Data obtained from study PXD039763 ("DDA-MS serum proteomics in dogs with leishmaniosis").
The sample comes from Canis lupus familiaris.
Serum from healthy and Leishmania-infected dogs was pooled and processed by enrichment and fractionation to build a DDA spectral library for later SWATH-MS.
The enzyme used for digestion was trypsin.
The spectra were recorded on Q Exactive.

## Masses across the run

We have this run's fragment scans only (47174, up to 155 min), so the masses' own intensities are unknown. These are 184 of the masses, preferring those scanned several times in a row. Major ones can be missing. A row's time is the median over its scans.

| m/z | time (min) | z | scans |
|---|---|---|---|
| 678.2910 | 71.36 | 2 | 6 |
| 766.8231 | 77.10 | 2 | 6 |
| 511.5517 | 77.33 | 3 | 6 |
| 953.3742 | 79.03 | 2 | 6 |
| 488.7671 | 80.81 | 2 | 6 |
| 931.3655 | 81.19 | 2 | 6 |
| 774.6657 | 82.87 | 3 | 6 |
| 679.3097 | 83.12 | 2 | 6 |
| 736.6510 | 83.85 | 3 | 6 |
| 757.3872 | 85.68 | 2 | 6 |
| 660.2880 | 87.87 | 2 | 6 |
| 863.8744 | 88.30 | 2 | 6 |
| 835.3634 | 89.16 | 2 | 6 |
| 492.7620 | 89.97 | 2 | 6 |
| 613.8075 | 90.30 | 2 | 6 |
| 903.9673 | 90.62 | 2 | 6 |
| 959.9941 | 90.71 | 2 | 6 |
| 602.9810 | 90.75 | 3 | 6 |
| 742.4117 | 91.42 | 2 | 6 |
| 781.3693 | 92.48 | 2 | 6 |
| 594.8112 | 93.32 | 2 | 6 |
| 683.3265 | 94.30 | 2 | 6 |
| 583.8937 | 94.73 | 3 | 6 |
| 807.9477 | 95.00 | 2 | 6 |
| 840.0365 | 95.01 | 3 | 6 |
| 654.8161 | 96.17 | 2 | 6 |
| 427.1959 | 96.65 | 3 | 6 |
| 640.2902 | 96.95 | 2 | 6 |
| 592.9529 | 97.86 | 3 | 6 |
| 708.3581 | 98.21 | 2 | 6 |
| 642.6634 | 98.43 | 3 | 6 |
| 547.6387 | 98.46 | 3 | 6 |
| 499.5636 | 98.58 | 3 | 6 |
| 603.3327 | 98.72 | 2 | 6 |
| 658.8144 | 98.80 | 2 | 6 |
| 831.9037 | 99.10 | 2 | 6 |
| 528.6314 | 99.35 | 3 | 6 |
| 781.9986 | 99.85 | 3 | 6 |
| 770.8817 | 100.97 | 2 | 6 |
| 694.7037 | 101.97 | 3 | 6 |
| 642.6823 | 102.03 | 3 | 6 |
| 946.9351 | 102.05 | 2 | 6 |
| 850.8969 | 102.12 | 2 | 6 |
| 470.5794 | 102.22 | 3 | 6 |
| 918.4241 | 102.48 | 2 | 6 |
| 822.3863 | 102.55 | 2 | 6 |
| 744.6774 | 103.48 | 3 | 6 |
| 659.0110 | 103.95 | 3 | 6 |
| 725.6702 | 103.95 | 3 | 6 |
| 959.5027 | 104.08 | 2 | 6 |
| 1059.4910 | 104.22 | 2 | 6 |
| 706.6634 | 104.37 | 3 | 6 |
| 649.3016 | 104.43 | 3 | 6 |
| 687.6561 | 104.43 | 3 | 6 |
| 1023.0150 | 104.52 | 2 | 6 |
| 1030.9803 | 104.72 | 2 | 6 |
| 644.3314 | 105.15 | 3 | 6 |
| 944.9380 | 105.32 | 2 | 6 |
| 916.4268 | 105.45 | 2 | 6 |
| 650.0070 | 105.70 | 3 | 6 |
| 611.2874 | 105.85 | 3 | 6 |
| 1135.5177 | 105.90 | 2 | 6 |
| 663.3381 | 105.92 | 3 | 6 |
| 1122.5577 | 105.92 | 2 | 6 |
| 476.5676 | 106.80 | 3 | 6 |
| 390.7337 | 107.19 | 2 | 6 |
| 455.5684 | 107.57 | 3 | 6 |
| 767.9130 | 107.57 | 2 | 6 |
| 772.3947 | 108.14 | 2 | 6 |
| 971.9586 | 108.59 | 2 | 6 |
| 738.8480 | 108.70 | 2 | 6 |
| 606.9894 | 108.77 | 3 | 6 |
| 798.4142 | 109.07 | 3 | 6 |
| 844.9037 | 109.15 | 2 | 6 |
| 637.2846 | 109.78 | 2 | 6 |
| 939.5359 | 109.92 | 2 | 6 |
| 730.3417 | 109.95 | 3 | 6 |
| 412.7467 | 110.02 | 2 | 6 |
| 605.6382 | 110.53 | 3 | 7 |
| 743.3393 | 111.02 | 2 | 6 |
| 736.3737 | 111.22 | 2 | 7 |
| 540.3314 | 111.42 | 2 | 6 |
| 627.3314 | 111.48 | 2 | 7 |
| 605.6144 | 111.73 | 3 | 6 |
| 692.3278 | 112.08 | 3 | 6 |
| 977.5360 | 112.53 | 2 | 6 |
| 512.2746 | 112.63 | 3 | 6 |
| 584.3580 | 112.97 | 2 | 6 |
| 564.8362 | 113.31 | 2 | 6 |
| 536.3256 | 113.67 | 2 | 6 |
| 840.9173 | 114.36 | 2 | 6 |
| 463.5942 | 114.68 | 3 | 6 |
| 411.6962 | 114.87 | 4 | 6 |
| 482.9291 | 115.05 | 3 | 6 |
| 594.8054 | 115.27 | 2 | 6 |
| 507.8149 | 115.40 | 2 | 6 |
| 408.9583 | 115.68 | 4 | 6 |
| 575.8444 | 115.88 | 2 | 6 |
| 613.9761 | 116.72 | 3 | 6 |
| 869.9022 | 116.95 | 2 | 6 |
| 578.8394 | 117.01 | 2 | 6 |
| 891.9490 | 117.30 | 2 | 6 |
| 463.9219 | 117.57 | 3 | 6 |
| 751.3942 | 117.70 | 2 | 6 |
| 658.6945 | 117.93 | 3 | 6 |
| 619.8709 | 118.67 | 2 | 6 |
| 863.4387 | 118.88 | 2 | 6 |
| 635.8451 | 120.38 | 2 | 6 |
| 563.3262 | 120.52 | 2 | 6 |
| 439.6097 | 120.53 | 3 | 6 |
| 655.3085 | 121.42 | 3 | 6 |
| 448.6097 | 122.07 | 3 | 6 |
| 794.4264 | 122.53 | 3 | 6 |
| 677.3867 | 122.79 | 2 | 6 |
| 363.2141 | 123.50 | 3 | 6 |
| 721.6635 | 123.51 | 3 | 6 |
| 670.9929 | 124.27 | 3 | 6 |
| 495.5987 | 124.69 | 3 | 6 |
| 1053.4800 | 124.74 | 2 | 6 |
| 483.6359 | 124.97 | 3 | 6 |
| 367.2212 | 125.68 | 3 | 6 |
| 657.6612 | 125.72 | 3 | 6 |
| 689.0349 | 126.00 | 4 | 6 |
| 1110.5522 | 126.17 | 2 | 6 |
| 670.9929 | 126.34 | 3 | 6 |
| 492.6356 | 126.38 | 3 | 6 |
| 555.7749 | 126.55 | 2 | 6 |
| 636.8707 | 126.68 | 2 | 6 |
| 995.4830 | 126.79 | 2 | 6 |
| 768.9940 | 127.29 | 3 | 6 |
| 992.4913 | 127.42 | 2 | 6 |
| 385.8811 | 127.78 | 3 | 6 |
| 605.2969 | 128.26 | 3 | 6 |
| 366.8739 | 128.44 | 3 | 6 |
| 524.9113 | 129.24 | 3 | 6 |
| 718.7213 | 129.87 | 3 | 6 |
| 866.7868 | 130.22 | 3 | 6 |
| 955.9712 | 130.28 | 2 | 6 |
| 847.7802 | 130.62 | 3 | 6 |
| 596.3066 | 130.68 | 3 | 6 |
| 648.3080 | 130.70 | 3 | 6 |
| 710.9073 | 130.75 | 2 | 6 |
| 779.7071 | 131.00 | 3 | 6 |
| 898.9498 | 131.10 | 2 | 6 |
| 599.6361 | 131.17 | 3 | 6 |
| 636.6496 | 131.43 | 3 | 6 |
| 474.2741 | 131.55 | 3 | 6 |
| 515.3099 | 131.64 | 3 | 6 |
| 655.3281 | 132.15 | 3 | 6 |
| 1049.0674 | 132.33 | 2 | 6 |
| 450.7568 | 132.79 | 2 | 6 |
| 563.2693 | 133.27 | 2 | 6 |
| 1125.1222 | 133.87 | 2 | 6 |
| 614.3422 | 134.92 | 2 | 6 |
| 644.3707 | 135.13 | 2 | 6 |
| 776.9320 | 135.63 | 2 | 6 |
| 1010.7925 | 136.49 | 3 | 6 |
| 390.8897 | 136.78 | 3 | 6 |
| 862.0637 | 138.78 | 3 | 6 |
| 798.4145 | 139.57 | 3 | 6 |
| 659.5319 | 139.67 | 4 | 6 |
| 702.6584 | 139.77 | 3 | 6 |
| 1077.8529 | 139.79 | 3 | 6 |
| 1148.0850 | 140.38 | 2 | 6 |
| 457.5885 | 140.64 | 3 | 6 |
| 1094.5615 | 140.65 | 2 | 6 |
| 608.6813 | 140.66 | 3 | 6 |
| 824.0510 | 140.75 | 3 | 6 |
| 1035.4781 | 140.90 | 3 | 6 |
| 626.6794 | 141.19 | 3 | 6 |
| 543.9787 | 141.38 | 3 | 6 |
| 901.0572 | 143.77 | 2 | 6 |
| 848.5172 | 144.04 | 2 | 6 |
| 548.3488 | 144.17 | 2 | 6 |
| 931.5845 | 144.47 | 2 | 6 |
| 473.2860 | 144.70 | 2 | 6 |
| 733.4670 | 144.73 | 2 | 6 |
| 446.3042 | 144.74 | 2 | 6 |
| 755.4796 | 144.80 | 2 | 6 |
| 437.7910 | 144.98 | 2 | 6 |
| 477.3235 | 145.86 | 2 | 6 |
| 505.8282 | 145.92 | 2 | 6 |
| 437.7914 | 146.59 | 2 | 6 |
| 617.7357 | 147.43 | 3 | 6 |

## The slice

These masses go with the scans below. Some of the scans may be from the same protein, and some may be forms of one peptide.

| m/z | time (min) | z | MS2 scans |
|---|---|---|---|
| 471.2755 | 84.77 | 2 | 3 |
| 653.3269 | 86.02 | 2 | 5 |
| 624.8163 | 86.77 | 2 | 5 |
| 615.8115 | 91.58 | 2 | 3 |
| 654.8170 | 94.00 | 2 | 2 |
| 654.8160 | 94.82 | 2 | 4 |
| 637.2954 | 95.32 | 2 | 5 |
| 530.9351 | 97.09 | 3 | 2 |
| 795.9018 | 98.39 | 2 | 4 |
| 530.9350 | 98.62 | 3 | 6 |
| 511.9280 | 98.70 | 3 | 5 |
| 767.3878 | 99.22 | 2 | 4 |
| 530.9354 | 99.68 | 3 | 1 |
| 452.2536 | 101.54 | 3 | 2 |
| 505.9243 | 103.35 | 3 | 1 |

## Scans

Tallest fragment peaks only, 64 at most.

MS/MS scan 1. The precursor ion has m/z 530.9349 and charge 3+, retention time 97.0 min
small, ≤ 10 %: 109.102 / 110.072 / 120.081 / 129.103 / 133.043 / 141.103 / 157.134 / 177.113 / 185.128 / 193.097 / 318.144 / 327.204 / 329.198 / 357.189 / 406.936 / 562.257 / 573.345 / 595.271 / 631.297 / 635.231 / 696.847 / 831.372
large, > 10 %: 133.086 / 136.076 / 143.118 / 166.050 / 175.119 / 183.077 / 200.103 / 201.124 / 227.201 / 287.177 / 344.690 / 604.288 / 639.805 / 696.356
Fragment ions: y1+ 175.12 | y4+ 573.35 | y4++ 287.18 | y5++ 344.69 | y9++ 604.29 | y10++ 639.81 | b2+ 200.10 | y10-NH3++ 631.30 | b2-NH3+ 183.08 | int. LA-CO 157.13 | int. LA 185.13 | int. PYSD(cam)D 635.23 | Imm-Y 136.08
Proposed peptide: AQLAPYSD(cam)DLRER - leaning, 65%

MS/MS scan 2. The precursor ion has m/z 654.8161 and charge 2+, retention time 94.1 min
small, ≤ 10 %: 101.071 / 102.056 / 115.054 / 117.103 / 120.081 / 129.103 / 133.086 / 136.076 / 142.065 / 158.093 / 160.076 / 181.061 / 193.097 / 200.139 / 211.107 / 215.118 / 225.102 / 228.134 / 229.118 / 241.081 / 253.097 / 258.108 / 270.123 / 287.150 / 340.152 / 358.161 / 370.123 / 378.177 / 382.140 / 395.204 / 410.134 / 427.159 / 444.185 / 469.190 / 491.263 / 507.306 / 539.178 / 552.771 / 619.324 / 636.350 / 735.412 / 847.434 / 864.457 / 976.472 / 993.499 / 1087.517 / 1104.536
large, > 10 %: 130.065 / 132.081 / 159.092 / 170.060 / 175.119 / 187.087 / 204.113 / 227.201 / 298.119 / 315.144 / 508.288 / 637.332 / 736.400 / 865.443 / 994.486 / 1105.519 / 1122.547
Fragment ions: no ion series assigned
Proposed peptide: unidentified

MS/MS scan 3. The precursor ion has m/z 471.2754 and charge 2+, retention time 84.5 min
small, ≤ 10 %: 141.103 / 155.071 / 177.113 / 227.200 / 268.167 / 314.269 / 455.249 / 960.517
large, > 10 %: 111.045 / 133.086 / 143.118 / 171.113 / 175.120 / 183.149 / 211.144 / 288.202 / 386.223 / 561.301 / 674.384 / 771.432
Fragment ions: y1+ 175.12 | y2+ 288.20 | y5+ 561.30 | y6+ 674.38 | y7+ 771.43 | y7++ 386.22 | b2+ 171.11 | b3+ 268.17 | a2+ 143.12 | int. PL-CO 183.15 | int. PL 211.14
Proposed peptide: VAPLGSELR - confident, 99%

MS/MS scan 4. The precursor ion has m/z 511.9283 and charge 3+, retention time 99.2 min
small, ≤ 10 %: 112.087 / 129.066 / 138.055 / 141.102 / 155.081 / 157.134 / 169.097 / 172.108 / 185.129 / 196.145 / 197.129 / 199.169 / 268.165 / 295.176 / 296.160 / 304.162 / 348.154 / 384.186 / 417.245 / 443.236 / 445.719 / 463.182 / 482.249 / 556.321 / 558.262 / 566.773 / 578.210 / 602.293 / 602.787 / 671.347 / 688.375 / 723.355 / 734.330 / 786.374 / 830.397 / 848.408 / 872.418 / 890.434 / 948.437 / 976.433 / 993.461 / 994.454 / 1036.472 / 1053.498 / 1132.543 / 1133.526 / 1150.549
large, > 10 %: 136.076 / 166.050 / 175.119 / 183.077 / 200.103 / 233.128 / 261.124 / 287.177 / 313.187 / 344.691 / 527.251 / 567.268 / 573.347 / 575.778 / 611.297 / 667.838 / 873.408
Fragment ions: y1+ 175.12 | y2+ 304.16 | y4+ 573.35 | y4++ 287.18 | y5+ 688.38 | y5++ 344.69 | y7+ 890.43 | y7++ 445.72 | y8+ 1053.50 | y8++ 527.25 | y9+ 1150.55 | y9++ 575.78 | y10++ 611.30 | y11++ 667.84 | b2+ 200.10 | b3+ 313.19 | y3-NH3+ 443.24 | y4-NH3+ 556.32 | y5-NH3+ 671.35 | y6-NH3+ 786.37 | y7-H2O+ 872.42 | y7-NH3+ 873.41 | y8-NH3+ 1036.47 | y9-H2O+ 1132.54 | y9-NH3+ 1133.53 | y9-H2O++ 566.77 | y9-NH3++ 567.27 | y10-H2O++ 602.29 | y10-NH3++ 602.79 | y12-NH3++ 723.36 | b2-NH3+ 183.08 | b3-H2O+ 295.18 | b3-NH3+ 296.16 | a2+ 172.11 | int. AP-CO 141.10 | int. LA-CO 157.13 | int. AP 169.10 | int. LA 185.13 | int. PY-CO 233.13 | int. PY 261.12 | int. PYS 348.15 | int. PYSD 463.18 | int. PYSDD 578.21 | Imm-R-NH3 112.09 | Imm-Y 136.08
Proposed peptide: AQLAPYSDDLRER - confident, 99%

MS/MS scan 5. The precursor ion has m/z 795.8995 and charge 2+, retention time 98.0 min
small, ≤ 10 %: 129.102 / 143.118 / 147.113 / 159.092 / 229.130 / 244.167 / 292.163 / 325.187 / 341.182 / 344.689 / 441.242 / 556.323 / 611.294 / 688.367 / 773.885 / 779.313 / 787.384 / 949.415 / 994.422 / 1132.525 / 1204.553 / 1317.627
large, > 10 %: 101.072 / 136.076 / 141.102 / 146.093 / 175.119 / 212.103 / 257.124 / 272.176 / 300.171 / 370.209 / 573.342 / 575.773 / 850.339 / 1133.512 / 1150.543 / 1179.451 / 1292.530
Relative to scan 4, the neutral mass is about 57.02 Da heavier. Shared peaks include scan 4's y1+, y4+, y5+, y9+, y9++ and y10++. Moved by the same mass: scan 4's b2+ to 257.12, b3+ to 370.21.
Fragment ions: y1+ 175.12 | y4+ 573.34 | y5+ 688.37 | y9+ 1150.54 | y9++ 575.77 | y10++ 611.29 | b2+ 257.12 | b3+ 370.21 | b4+ 441.24 | y4-NH3+ 556.32 | y9-H2O+ 1132.53 | y9-NH3+ 1133.51 | y10-NH3+ 1204.55 | y11-NH3+ 1317.63 | a1+ 101.07 | a2+ 229.13 | parent-NH3++ 787.38 | Imm-Y 136.08
Proposed peptide: (cam)-AQLAPYSDDLRER - leaning, 75%

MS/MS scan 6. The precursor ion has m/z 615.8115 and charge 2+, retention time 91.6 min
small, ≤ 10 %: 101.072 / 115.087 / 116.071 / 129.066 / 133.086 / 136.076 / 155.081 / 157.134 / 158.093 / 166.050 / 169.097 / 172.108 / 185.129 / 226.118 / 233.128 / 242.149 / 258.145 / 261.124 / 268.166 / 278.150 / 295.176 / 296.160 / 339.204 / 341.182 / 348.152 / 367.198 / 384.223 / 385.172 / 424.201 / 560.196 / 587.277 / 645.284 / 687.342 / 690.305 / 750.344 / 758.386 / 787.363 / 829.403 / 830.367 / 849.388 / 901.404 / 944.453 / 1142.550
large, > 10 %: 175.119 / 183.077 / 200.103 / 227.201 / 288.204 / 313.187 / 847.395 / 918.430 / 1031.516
Fragment ions: y1+ 175.12 | y2+ 288.20 | y5+ 587.28 | y6+ 750.34 | y7+ 847.40 | y7++ 424.20 | y8+ 918.43 | y9+ 1031.52 | b2+ 200.10 | b3+ 313.19 | b4+ 384.22 | y1-NH3+ 158.09 | y7-NH3+ 830.37 | y8-NH3+ 901.40 | y10-NH3+ 1142.55 | b2-NH3+ 183.08 | b3-H2O+ 295.18 | b3-NH3+ 296.16 | b4-NH3+ 367.20 | a2+ 172.11 | int. LA-CO 157.13 | int. AP 169.10 | int. LA 185.13 | int. PY-CO 233.13 | int. QL 242.15 | int. PY 261.12 | int. PYSD(-h2o)D 560.20 | Imm-Q 101.07 | Imm-Y 136.08
Proposed peptide: AQLAPYSD(-h2o)DLR - tentative, 40% or AQLAPYSDD(-h2o)LR - tentative, 40% or AQLAPYS(-h2o)DDLR - doubtful, 10%

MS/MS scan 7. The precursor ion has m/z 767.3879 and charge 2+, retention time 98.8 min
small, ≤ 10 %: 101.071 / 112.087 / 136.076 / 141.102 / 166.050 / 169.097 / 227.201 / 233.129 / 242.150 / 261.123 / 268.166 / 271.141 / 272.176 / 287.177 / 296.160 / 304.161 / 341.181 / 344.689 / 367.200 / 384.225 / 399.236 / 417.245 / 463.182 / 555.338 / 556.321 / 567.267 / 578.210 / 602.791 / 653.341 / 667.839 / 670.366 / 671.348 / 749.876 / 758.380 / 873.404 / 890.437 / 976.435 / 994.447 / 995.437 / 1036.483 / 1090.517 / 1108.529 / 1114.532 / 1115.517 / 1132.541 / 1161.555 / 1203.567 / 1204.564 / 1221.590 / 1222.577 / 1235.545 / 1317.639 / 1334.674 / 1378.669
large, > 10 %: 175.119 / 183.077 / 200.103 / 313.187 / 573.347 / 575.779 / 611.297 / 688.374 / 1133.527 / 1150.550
The same neutral mass as scan 4, in a different charge state and at about the same time. Recurring here: scan 4's y2+, y4+, y5+, y7+, y9+, y9++, y10++ and y11++.
Fragment ions: y1+ 175.12 | y2+ 304.16 | y4+ 573.35 | y5+ 688.37 | y7+ 890.44 | y9+ 1150.55 | y9++ 575.78 | y10+ 1221.59 | y10++ 611.30 | y11+ 1334.67 | y11++ 667.84 | b2+ 200.10 | b3+ 313.19 | b4+ 384.23 | y4-H2O+ 555.34 | y4-NH3+ 556.32 | y5-H2O+ 670.37 | y5-NH3+ 671.35 | y7-NH3+ 873.40 | y9-H2O+ 1132.54 | y9-NH3+ 1133.53 | y9-NH3++ 567.27 | y10-H2O+ 1203.57 | y10-NH3+ 1204.56 | y11-NH3+ 1317.64 | b2-NH3+ 183.08 | b3-NH3+ 296.16 | b4-NH3+ 367.20 | parent-H2O++ 758.38 | int. AP-CO 141.10 | int. AP 169.10 | int. PY-CO 233.13 | int. QL 242.15 | int. PY 261.12 | int. LRE 399.24 | int. PYSD 463.18 | int. PYSDD 578.21 | Imm-Q 101.07 | Imm-R-NH3 112.09 | Imm-Y 136.08
Proposed peptide: AQLAPYSDDLRER - confident, 99%

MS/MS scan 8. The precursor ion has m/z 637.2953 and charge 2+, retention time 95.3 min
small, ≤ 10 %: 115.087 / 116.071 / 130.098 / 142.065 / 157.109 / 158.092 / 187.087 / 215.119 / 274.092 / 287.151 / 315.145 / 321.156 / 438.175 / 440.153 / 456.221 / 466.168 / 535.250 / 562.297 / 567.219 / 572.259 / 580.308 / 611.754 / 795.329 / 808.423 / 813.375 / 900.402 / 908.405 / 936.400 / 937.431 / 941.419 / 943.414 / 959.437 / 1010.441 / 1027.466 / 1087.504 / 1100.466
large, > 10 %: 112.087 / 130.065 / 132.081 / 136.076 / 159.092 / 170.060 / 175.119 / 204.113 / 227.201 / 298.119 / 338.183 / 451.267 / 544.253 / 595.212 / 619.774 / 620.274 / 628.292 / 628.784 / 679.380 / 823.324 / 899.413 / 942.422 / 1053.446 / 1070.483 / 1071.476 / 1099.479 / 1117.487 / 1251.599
Fragment ions: y1+ 175.12 | y2+ 338.18 | y3+ 451.27 | y4+ 580.31 | y5+ 679.38 | y6+ 808.42 | y7+ 959.44 | y8+ 1087.50 | y8++ 544.25 | b2+ 315.15 | b3+ 466.17 | b4+ 595.21 | b6+ 823.32 | b7+ 936.40 | b8+ 1099.48 | y1-H2O+ 157.11 | y1-NH3+ 158.09 | y2-NH3+ 321.16 | y4-H2O+ 562.30 | y7-NH3+ 942.42 | y8-NH3+ 1070.48 | y8-H2O++ 535.25 | b2-NH3+ 298.12 | a2+ 287.15 | a3+ 438.18 | a4+ 567.22 | a6+ 795.33 | a8+ 1071.48 | parent-H2O++ 628.29 | parent-NH3++ 628.78 | Imm-R-NH3 112.09 | Imm-Y 136.08 | Imm-W 159.09
Proposed peptide: WQEEVELYR with a sodium ion in place of a proton (+21.982 Da); the site is not settled - fairly confident, 90%

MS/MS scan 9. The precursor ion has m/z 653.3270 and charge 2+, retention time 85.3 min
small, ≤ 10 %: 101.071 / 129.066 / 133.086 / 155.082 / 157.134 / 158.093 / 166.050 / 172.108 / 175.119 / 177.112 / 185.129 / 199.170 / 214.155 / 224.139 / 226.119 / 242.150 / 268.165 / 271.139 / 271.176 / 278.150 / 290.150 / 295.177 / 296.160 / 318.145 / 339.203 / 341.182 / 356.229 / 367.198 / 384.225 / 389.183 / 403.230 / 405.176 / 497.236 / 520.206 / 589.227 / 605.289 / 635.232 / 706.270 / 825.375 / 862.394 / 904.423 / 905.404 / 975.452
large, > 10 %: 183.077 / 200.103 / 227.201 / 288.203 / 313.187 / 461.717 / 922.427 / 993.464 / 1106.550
Fragment ions: y1+ 175.12 | y2+ 288.20 | y3+ 403.23 | y6+ 825.38 | y7+ 922.43 | y7++ 461.72 | y8+ 993.46 | y8++ 497.24 | y9+ 1106.55 | b2+ 200.10 | b3+ 313.19 | b4+ 384.23 | y1-NH3+ 158.09 | y2-NH3+ 271.18 | y7-H2O+ 904.42 | y7-NH3+ 905.40 | y8-H2O+ 975.45 | b2-NH3+ 183.08 | b3-H2O+ 295.18 | b3-NH3+ 296.16 | b4-NH3+ 367.20 | a2+ 172.11 | a4+ 356.23 | int. LA-CO 157.13 | int. LA 185.13 | int. QL-CO 214.16 | int. QL 242.15 | int. PYSD(cam) 520.21 | int. PYSD(cam)D 635.23 | Imm-Q 101.07
Proposed peptide: AQLAPYSD(cam)DLR - tentative, 45%

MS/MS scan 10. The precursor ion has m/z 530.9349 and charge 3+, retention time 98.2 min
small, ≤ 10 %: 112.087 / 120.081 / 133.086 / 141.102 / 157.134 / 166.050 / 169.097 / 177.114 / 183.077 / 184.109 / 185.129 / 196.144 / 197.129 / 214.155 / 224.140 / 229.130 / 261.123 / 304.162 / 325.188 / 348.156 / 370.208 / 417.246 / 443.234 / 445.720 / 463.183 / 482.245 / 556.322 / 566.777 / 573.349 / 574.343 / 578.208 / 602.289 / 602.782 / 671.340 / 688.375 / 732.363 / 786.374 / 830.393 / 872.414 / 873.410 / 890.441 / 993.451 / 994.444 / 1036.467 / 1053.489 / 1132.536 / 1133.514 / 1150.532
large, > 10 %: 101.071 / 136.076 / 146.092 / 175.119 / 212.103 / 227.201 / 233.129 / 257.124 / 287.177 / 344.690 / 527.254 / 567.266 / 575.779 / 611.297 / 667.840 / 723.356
Compared with scan 4, this peptide measures about 57.02 Da heavier. The peaks in common include that scan's y5++, y7+, y7++, y8+, y8++, y9++, y10++ and y11++. Shifted by that mass: scan 4's b2+ to 257.12, b3+ to 370.21.
Fragment ions: y1+ 175.12 | y2+ 304.16 | y4+ 573.35 | y4++ 287.18 | y5+ 688.38 | y5++ 344.69 | y7+ 890.44 | y7++ 445.72 | y8+ 1053.49 | y8++ 527.25 | y9++ 575.78 | y10++ 611.30 | y11++ 667.84 | b2+ 257.12 | b3+ 370.21 | y3-NH3+ 443.23 | y4-NH3+ 556.32 | y6-NH3+ 786.37 | y7-NH3+ 873.41 | y8-NH3+ 1036.47 | y9-H2O+ 1132.54 | y9-NH3+ 1133.51 | y9-H2O++ 566.78 | y9-NH3++ 567.27 | y10-H2O++ 602.29 | y10-NH3++ 602.78 | y12-NH3++ 723.36 | a1+ 101.07 | a2+ 229.13 | int. AP-CO 141.10 | int. LA-CO 157.13 | int. AP 169.10 | int. LA 185.13 | int. PY-CO 233.13 | int. PY 261.12 | int. PYS 348.16 | int. PYSD 463.18 | int. PYSDD 578.21 | Imm-R-NH3 112.09 | Imm-Y 136.08
Proposed peptide: (cam)-AQLAPYSDDLRER - leaning, 75%

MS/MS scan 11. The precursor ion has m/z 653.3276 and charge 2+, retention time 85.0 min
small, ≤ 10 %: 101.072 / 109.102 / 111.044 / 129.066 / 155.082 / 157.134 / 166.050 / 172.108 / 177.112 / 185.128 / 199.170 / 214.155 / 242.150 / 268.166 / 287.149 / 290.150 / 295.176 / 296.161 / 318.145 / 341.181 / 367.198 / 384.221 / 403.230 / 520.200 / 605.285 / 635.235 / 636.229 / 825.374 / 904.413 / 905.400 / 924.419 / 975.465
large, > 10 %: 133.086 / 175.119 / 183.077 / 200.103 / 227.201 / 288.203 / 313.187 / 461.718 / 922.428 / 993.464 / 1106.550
Compared with scan 7, the neutral mass is about 228.12 Da lighter. Recurring here: that scan's b2+, b3+, b4+ and y1+. Shifted by that mass, divided by the ion's charge: that scan's y9+ to 922.43 (y7+ here), y9++ to 461.72 (y7++ here), y10+ to 993.46 (y8+ here), y11+ to 1106.55 (y9+ here).
Fragment ions: y1+ 175.12 | y2+ 288.20 | y3+ 403.23 | y6+ 825.37 | y7+ 922.43 | y7++ 461.72 | y8+ 993.46 | y9+ 1106.55 | b2+ 200.10 | b3+ 313.19 | b4+ 384.22 | y7-H2O+ 904.41 | y7-NH3+ 905.40 | b2-NH3+ 183.08 | b3-H2O+ 295.18 | b3-NH3+ 296.16 | b4-NH3+ 367.20 | a2+ 172.11 | int. LA-CO 157.13 | int. LA 185.13 | int. QL-CO 214.16 | int. QL 242.15 | int. PYSD(cam) 520.20 | int. PYSD(cam)D 635.24 | Imm-Q 101.07
Proposed peptide: AQLAPYSD(cam)DLR - tentative, 55%

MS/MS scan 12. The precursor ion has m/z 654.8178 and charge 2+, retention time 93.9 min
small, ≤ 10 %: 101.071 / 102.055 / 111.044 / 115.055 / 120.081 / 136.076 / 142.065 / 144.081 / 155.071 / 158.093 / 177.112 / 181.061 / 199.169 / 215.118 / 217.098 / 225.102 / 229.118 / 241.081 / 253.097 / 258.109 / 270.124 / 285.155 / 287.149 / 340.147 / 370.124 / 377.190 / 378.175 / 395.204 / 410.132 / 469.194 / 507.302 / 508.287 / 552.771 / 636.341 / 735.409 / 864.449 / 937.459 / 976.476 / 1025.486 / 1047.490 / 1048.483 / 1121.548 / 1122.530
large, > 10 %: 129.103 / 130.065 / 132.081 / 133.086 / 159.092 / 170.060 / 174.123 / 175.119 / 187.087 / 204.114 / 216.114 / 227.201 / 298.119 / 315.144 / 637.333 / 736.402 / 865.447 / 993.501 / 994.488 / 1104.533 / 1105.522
Fragment ions: no ion series assigned
Proposed peptide: no reliable match

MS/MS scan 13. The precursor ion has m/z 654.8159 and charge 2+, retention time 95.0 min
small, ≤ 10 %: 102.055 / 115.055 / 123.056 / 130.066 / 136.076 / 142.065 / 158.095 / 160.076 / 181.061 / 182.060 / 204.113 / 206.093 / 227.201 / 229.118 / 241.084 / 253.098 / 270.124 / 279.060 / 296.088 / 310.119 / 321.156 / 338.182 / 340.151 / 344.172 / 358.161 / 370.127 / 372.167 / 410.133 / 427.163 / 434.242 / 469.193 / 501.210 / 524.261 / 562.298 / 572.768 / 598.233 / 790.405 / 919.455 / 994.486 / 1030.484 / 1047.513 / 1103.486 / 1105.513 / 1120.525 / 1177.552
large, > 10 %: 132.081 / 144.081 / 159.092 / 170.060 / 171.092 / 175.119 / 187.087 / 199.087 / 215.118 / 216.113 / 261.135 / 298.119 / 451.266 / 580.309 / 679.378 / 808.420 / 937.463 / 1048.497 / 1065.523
Relative to scan 8, the neutral mass is about 35.04 Da heavier. The peaks in common include that scan's y1+, y2+, y3+, y4+, y5+ and y6+. Shifted by that mass: that scan's b3+ to 501.21.
Fragment ions: y1+ 175.12 | y2+ 338.18 | y3+ 451.27 | y4+ 580.31 | y5+ 679.38 | y6+ 808.42 | y7+ 937.46 | y8+ 1065.52 | b2+ 372.17 | b3+ 501.21 | y1-NH3+ 158.10 | y2-NH3+ 321.16 | y3-NH3+ 434.24 | y4-H2O+ 562.30 | y6-H2O+ 790.41 | y7-H2O+ 919.46 | y8-H2O+ 1047.51 | y8-NH3+ 1048.50 | y8-H2O++ 524.26 | a1+ 216.11 | a2+ 344.17 | int. EV 229.12 | int. EEV-H2O 340.15 | int. EEV 358.16 | Imm-E 102.06 | Imm-Y 136.08 | Imm-W 159.09
Proposed peptide: (cam)-WQEEVELYR - fairly confident, 90%

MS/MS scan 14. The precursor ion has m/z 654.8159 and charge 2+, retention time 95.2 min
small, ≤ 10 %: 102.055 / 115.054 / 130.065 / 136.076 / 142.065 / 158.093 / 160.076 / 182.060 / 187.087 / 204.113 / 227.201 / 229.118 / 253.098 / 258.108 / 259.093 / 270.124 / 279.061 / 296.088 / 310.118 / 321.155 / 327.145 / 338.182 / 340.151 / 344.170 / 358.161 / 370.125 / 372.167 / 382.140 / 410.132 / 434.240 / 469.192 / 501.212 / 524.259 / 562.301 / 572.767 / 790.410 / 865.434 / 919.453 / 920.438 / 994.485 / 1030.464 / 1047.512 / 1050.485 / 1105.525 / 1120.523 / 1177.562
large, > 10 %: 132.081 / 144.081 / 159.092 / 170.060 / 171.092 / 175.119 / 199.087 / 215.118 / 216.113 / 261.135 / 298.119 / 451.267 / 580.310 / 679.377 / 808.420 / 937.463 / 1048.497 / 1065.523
Same precursor as scan 13 and at about the same time. Shared peaks include scan 13's y1+, y2+, y3+, y4+, y5+, y6+, y7+ and y8+.
Fragment ions: y1+ 175.12 | y2+ 338.18 | y3+ 451.27 | y4+ 580.31 | y5+ 679.38 | y6+ 808.42 | y7+ 937.46 | y8+ 1065.52 | b2+ 372.17 | b3+ 501.21 | y1-NH3+ 158.09 | y2-NH3+ 321.16 | y3-NH3+ 434.24 | y4-H2O+ 562.30 | y6-H2O+ 790.41 | y7-H2O+ 919.45 | y7-NH3+ 920.44 | y8-H2O+ 1047.51 | y8-NH3+ 1048.50 | y8-H2O++ 524.26 | a1+ 216.11 | a2+ 344.17 | int. EV 229.12 | int. QE 258.11 | int. EE 259.09 | int. EEV-H2O 340.15 | int. EEV 358.16 | Imm-E 102.06 | Imm-Y 136.08 | Imm-W 159.09
Proposed peptide: (cam)-WQEEVELYR - fairly confident, 90%

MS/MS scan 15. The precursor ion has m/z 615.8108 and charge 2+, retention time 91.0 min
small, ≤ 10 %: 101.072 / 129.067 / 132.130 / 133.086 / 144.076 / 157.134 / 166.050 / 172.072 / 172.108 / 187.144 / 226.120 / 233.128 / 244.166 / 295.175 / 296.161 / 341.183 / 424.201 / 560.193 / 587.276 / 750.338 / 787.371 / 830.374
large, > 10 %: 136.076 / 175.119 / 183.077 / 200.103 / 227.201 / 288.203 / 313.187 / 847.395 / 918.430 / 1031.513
Fragment ions: y1+ 175.12 | y2+ 288.20 | y5+ 587.28 | y6+ 750.34 | y7+ 847.40 | y7++ 424.20 | y8+ 918.43 | y9+ 1031.51 | b2+ 200.10 | b3+ 313.19 | y7-NH3+ 830.37 | b2-NH3+ 183.08 | b3-H2O+ 295.18 | b3-NH3+ 296.16 | a2+ 172.11 | Imm-Q 101.07 | Imm-Y 136.08
Proposed peptide: AQLAPYSD(-h2o)DLR - tentative, 40% or AQLAPYSDD(-h2o)LR - tentative, 40% or AQLAPYS(-h2o)DDLR - doubtful, 10%

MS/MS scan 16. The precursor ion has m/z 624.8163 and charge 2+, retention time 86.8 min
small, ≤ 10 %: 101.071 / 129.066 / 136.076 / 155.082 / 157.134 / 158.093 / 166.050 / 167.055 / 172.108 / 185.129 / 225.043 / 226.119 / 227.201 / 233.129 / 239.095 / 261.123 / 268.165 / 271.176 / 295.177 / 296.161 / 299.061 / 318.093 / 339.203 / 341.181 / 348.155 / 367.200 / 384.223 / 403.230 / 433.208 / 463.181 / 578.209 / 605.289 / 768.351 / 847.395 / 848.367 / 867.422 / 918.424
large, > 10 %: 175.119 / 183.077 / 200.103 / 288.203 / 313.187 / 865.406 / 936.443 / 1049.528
Against scan 7, this peptide measures about 285.14 Da lighter. The peaks in common include that scan's b2+, b3+, b4+ and y1+. Moved by the same mass, divided by the ion's charge: scan 7's y4+ to 288.20 (y2+ here), y5+ to 403.23 (y3+ here), y7+ to 605.29 (y5+ here), y9+ to 865.41 (y7+ here), y9++ to 433.21 (y7++ here).
Fragment ions: y1+ 175.12 | y2+ 288.20 | y3+ 403.23 | y5+ 605.29 | y6+ 768.35 | y7+ 865.41 | y7++ 433.21 | y8+ 936.44 | y9+ 1049.53 | b2+ 200.10 | b3+ 313.19 | b4+ 384.22 | y1-NH3+ 158.09 | y2-NH3+ 271.18 | y7-H2O+ 847.40 | b2-NH3+ 183.08 | b3-H2O+ 295.18 | b3-NH3+ 296.16 | b4-NH3+ 367.20 | a2+ 172.11 | int. LA-CO 157.13 | int. LA 185.13 | int. PY-CO 233.13 | int. PY 261.12 | int. SDD 318.09 | int. PYS 348.16 | int. PYSD 463.18 | int. PYSDD 578.21 | Imm-Q 101.07 | Imm-Y 136.08
Proposed peptide: AQLAPYSDDLR - confident, 99%

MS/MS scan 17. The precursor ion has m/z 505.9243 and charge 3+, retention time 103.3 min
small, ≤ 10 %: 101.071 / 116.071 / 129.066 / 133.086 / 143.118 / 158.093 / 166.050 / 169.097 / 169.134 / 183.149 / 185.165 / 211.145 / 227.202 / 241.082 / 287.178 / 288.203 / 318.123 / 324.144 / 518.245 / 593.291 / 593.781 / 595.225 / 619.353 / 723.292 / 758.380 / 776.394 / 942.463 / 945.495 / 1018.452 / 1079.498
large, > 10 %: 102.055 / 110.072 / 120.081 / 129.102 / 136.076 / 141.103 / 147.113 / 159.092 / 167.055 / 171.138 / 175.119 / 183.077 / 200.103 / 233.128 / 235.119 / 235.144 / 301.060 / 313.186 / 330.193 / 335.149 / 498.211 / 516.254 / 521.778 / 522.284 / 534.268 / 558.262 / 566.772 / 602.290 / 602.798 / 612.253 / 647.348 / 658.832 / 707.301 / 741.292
Fragment ions: y1+ 175.12 | y4++ 287.18 | y8++ 518.25 | y9++ 566.77 | y10++ 602.29 | y11++ 658.83 | b2+ 200.10 | b3+ 313.19 | y1-NH3+ 158.09 | y8-NH3+ 1018.45 | y9-NH3++ 558.26 | y10-H2O++ 593.29 | y10-NH3++ 593.78 | b2-NH3+ 183.08 | parent++ 758.38 | int. AP-CO 141.10 | int. AP 169.10 | Imm-Q 101.07 | Imm-E 102.06 | Imm-Y 136.08
Proposed peptide: AQLAPYSDD(-h2o)LRER - tentative, 40% or AQLAPYSD(-h2o)DLRER - tentative, 40% or AQLAPYS(-h2o)DDLRER - doubtful, 10%

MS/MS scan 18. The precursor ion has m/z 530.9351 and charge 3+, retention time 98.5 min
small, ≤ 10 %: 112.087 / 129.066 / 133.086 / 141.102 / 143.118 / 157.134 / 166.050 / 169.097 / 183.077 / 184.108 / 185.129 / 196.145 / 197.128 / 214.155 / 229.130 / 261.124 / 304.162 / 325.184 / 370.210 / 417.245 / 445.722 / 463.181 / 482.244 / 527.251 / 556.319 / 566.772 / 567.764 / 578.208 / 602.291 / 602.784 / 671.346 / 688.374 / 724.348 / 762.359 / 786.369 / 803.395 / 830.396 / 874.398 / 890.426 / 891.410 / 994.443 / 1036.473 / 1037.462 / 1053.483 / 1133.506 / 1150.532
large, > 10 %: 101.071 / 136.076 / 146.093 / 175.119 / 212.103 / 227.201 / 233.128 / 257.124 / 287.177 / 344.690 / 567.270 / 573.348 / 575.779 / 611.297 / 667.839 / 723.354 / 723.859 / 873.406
Compared with scan 4, the neutral mass is about 57.02 Da heavier. Recurring here: that scan's y5+, y5++, y7+, y7++, y8++, y9++, y10++ and y11++. Shifted by that mass: scan 4's b2+ to 257.12, b3+ to 370.21.
Fragment ions: y1+ 175.12 | y2+ 304.16 | y4+ 573.35 | y4++ 287.18 | y5+ 688.37 | y5++ 344.69 | y6+ 803.40 | y7+ 890.43 | y7++ 445.72 | y8++ 527.25 | y9++ 575.78 | y10++ 611.30 | y11++ 667.84 | b1+ 129.07 | b2+ 257.12 | b3+ 370.21 | y4-NH3+ 556.32 | y5-NH3+ 671.35 | y6-NH3+ 786.37 | y7-NH3+ 873.41 | y8-NH3+ 1036.47 | y9-H2O++ 566.77 | y9-NH3++ 567.27 | y10-H2O++ 602.29 | y10-NH3++ 602.78 | y12-NH3++ 723.35 | a1+ 101.07 | a2+ 229.13 | int. AP-CO 141.10 | int. LA-CO 157.13 | int. AP 169.10 | int. LA 185.13 | int. PY-CO 233.13 | int. PY 261.12 | int. PYSD 463.18 | int. PYSDD 578.21 | Imm-R-NH3 112.09 | Imm-Y 136.08 | y12-NH3++ 13C 723.86
Proposed peptide: (cam)-AQLAPYSDDLRER - fairly confident, 90%

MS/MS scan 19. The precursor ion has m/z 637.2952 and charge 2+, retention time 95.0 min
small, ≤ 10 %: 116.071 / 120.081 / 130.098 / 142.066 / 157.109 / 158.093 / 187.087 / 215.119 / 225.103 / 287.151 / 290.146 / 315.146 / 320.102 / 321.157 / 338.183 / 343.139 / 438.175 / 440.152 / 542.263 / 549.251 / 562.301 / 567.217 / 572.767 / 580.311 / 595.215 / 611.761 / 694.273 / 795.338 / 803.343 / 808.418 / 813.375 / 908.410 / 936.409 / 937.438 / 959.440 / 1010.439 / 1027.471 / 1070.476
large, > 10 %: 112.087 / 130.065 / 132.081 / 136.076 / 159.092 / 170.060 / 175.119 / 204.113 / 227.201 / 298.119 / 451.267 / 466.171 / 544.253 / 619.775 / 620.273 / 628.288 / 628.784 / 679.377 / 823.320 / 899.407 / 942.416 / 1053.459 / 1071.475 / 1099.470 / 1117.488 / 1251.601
Same precursor as scan 8 and at about the same time. Recurring here: scan 8's y1+, y2+, y3+, y4+, y5+, y6+, y7+ and y8++.
Fragment ions: y1+ 175.12 | y2+ 338.18 | y3+ 451.27 | y4+ 580.31 | y5+ 679.38 | y6+ 808.42 | y7+ 959.44 | y8++ 544.25 | b2+ 315.15 | b3+ 466.17 | b4+ 595.22 | b5+ 694.27 | b6+ 823.32 | b7+ 936.41 | b8+ 1099.47 | y1-H2O+ 157.11 | y1-NH3+ 158.09 | y2-NH3+ 321.16 | y4-H2O+ 562.30 | y7-NH3+ 942.42 | y8-NH3+ 1070.48 | b2-NH3+ 298.12 | a2+ 287.15 | a3+ 438.18 | a4+ 567.22 | a7+ 908.41 | a8+ 1071.48 | parent-H2O++ 628.29 | parent-NH3++ 628.78 | Imm-R-NH3 112.09 | Imm-Y 136.08 | Imm-W 159.09
Proposed peptide: WQEEVELYR plus a sodium ion in place of a proton (+21.982 Da), site not determined - fairly confident, 90%

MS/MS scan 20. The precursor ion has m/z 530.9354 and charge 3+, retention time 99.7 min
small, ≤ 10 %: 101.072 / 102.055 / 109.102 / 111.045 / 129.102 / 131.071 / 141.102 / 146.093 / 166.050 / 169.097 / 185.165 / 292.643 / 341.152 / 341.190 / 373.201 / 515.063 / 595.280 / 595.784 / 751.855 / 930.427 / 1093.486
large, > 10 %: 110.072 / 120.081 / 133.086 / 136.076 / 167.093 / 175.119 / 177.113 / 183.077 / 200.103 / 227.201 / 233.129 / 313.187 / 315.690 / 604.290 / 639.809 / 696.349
Against scan 4, this peptide measures about 57.02 Da heavier. Shared peaks include that scan's b2+, b3+ and y1+. Moved by the same mass, divided by the ion's charge: that scan's y4++ to 315.69, y5++ to 373.20, y9++ to 604.29, y10++ to 639.81, y11++ to 696.35.
Fragment ions: y1+ 175.12 | y4++ 315.69 | y5++ 373.20 | y9++ 604.29 | y10++ 639.81 | y11++ 696.35 | b2+ 200.10 | b3+ 313.19 | y7-NH3+ 930.43 | y8-NH3+ 1093.49 | y9-H2O++ 595.28 | b2-NH3+ 183.08 | int. AP-CO 141.10 | int. AP 169.10 | Imm-Q 101.07 | Imm-Y 136.08 | y9-H2O++ 13C 595.78
Proposed peptide: AQLAPYSDDLRE(cam)R - leaning, 65%

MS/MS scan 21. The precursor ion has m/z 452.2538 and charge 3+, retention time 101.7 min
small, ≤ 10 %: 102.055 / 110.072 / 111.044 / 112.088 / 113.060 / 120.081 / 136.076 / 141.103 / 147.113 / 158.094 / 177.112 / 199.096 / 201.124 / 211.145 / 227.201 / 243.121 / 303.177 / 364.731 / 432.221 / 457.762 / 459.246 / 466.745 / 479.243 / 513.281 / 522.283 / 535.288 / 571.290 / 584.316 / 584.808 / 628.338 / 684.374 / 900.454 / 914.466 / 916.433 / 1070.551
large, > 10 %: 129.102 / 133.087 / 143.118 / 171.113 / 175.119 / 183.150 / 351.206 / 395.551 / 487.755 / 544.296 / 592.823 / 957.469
Relative to scan 3, the neutral mass is about 413.20 Da heavier. Shared peaks include that scan's b2+ and y1+. Shifted by that mass, divided by the ion's charge: scan 3's y7++ to 592.82 (y11++ here).
Fragment ions: y1+ 175.12 | y3+ 303.18 | y4+ 432.22 | y6++ 351.21 | y8++ 459.25 | y9++ 487.76 | y10++ 544.30 | y11++ 592.82 | y11+++ 395.55 | y12++ 628.34 | b2+ 171.11 | y1-NH3+ 158.09 | y5-NH3+ 571.29 | y6-NH3+ 684.37 | y8-NH3+ 900.45 | y9-NH3+ 957.47 | y9-NH3++ 479.24 | y10-NH3+ 1070.55 | y10-H2O++ 535.29 | y11-NH3++ 584.32 | a2+ 143.12 | int. PL-CO 183.15 | int. PL 211.15 | Imm-E 102.06 | Imm-R-NH3 112.09
Proposed peptide: VAPLGSELREGAR - confident, 99%

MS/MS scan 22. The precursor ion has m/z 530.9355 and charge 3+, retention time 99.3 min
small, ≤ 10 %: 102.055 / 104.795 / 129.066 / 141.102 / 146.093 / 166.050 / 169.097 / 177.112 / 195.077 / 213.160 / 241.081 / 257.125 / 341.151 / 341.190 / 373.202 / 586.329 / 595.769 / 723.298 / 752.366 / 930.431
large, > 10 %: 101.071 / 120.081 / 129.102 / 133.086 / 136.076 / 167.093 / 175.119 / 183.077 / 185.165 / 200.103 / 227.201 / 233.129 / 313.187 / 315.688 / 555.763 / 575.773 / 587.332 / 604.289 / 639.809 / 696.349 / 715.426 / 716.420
Compared with scan 4, the neutral mass is about 57.02 Da heavier. The peaks in common include that scan's b2+, b3+ and y1+. Shifted by that mass, divided by the ion's charge: that scan's y4++ to 315.69, y5++ to 373.20, y8++ to 555.76, y9++ to 604.29, y10++ to 639.81.
Fragment ions: y1+ 175.12 | y4++ 315.69 | y5++ 373.20 | y8++ 555.76 | y9++ 604.29 | y10++ 639.81 | y11++ 696.35 | b2+ 200.10 | b3+ 313.19 | y7-NH3+ 930.43 | b2-NH3+ 183.08 | int. AP-CO 141.10 | int. AP 169.10 | Imm-Q 101.07 | Imm-Y 136.08
Proposed peptide: AQLAPYSDDLRE(cam)R - leaning, 70%

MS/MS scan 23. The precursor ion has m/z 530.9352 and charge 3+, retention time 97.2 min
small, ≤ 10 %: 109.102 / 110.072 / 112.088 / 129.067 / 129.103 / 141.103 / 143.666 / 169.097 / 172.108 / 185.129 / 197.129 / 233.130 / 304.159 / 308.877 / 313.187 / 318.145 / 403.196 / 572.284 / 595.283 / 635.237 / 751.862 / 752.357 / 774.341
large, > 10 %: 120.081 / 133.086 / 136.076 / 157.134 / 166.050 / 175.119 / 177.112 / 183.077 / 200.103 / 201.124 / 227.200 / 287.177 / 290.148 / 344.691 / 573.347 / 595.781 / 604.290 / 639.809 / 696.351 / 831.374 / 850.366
Same precursor as scan 18. A modification may sit on another residue here, which would move the fragments between the two sites. The peaks in common include that scan's y1+, y2+, y4+, y4++ and y5++.
Fragment ions: y1+ 175.12 | y2+ 304.16 | y4+ 573.35 | y4++ 287.18 | y5++ 344.69 | y9++ 604.29 | y10++ 639.81 | y11++ 696.35 | b2+ 200.10 | b3+ 313.19 | y9-H2O++ 595.28 | y9-NH3++ 595.78 | y12-NH3++ 751.86 | b2-NH3+ 183.08 | a2+ 172.11 | int. AP-CO 141.10 | int. LA-CO 157.13 | int. AP 169.10 | int. LA 185.13 | Imm-R-NH3 112.09 | Imm-Y 136.08 | y12-NH3++ 13C 752.36
Proposed peptide: AQLAPYSD(cam)DLRER - leaning, 65%

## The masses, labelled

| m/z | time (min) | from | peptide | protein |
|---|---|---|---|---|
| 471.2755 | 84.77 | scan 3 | VAPLGSELR | APOA1 |
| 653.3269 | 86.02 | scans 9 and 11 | AQLAPYSD(cam)DLR (uncertain) | APOA1, if the peptide is right |
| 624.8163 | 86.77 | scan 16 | AQLAPYSDDLR | APOA1 |
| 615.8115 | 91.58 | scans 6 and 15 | AQLAPYSD(-h2o)DLR (site uncertain) | APOA1 |
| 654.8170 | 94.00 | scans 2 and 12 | no label | - |
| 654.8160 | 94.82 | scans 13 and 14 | (cam)-WQEEVELYR | APOA1 |
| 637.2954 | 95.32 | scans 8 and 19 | WQEEVELYR, carrying a sodium ion in place of a proton (+21.982 Da) at an undetermined site | APOA1 |
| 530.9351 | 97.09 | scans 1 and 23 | AQLAPYSD(cam)DLRER (uncertain) | APOA1, if the peptide is right |
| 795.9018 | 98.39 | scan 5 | (cam)-AQLAPYSDDLRER (uncertain) | APOA1, if the peptide is right |
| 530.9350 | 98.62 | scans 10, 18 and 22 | (cam)-AQLAPYSDDLRER | APOA1 |
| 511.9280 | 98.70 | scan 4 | AQLAPYSDDLRER | APOA1 |
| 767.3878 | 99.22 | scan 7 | AQLAPYSDDLRER | APOA1 |
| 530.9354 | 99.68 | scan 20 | AQLAPYSDDLRE(cam)R (uncertain) | APOA1, if the peptide is right |
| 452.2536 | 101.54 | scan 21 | VAPLGSELREGAR | APOA1 |
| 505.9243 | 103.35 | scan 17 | AQLAPYSDD(-h2o)LRER (site uncertain) | APOA1 |

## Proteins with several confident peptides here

- Scans 3, 4, 6, 7, 8, 13, 14, 15, 16, 17, 18, 19 and 21: 5 peptides of Apolipoprotein A-I (APOA1, P02648). These scans cover residues 131-139, 142-154 and 184-196 of its 266 residues. Scans 1, 5, 9, 10, 11, 20, 22 and 23 may belong here too.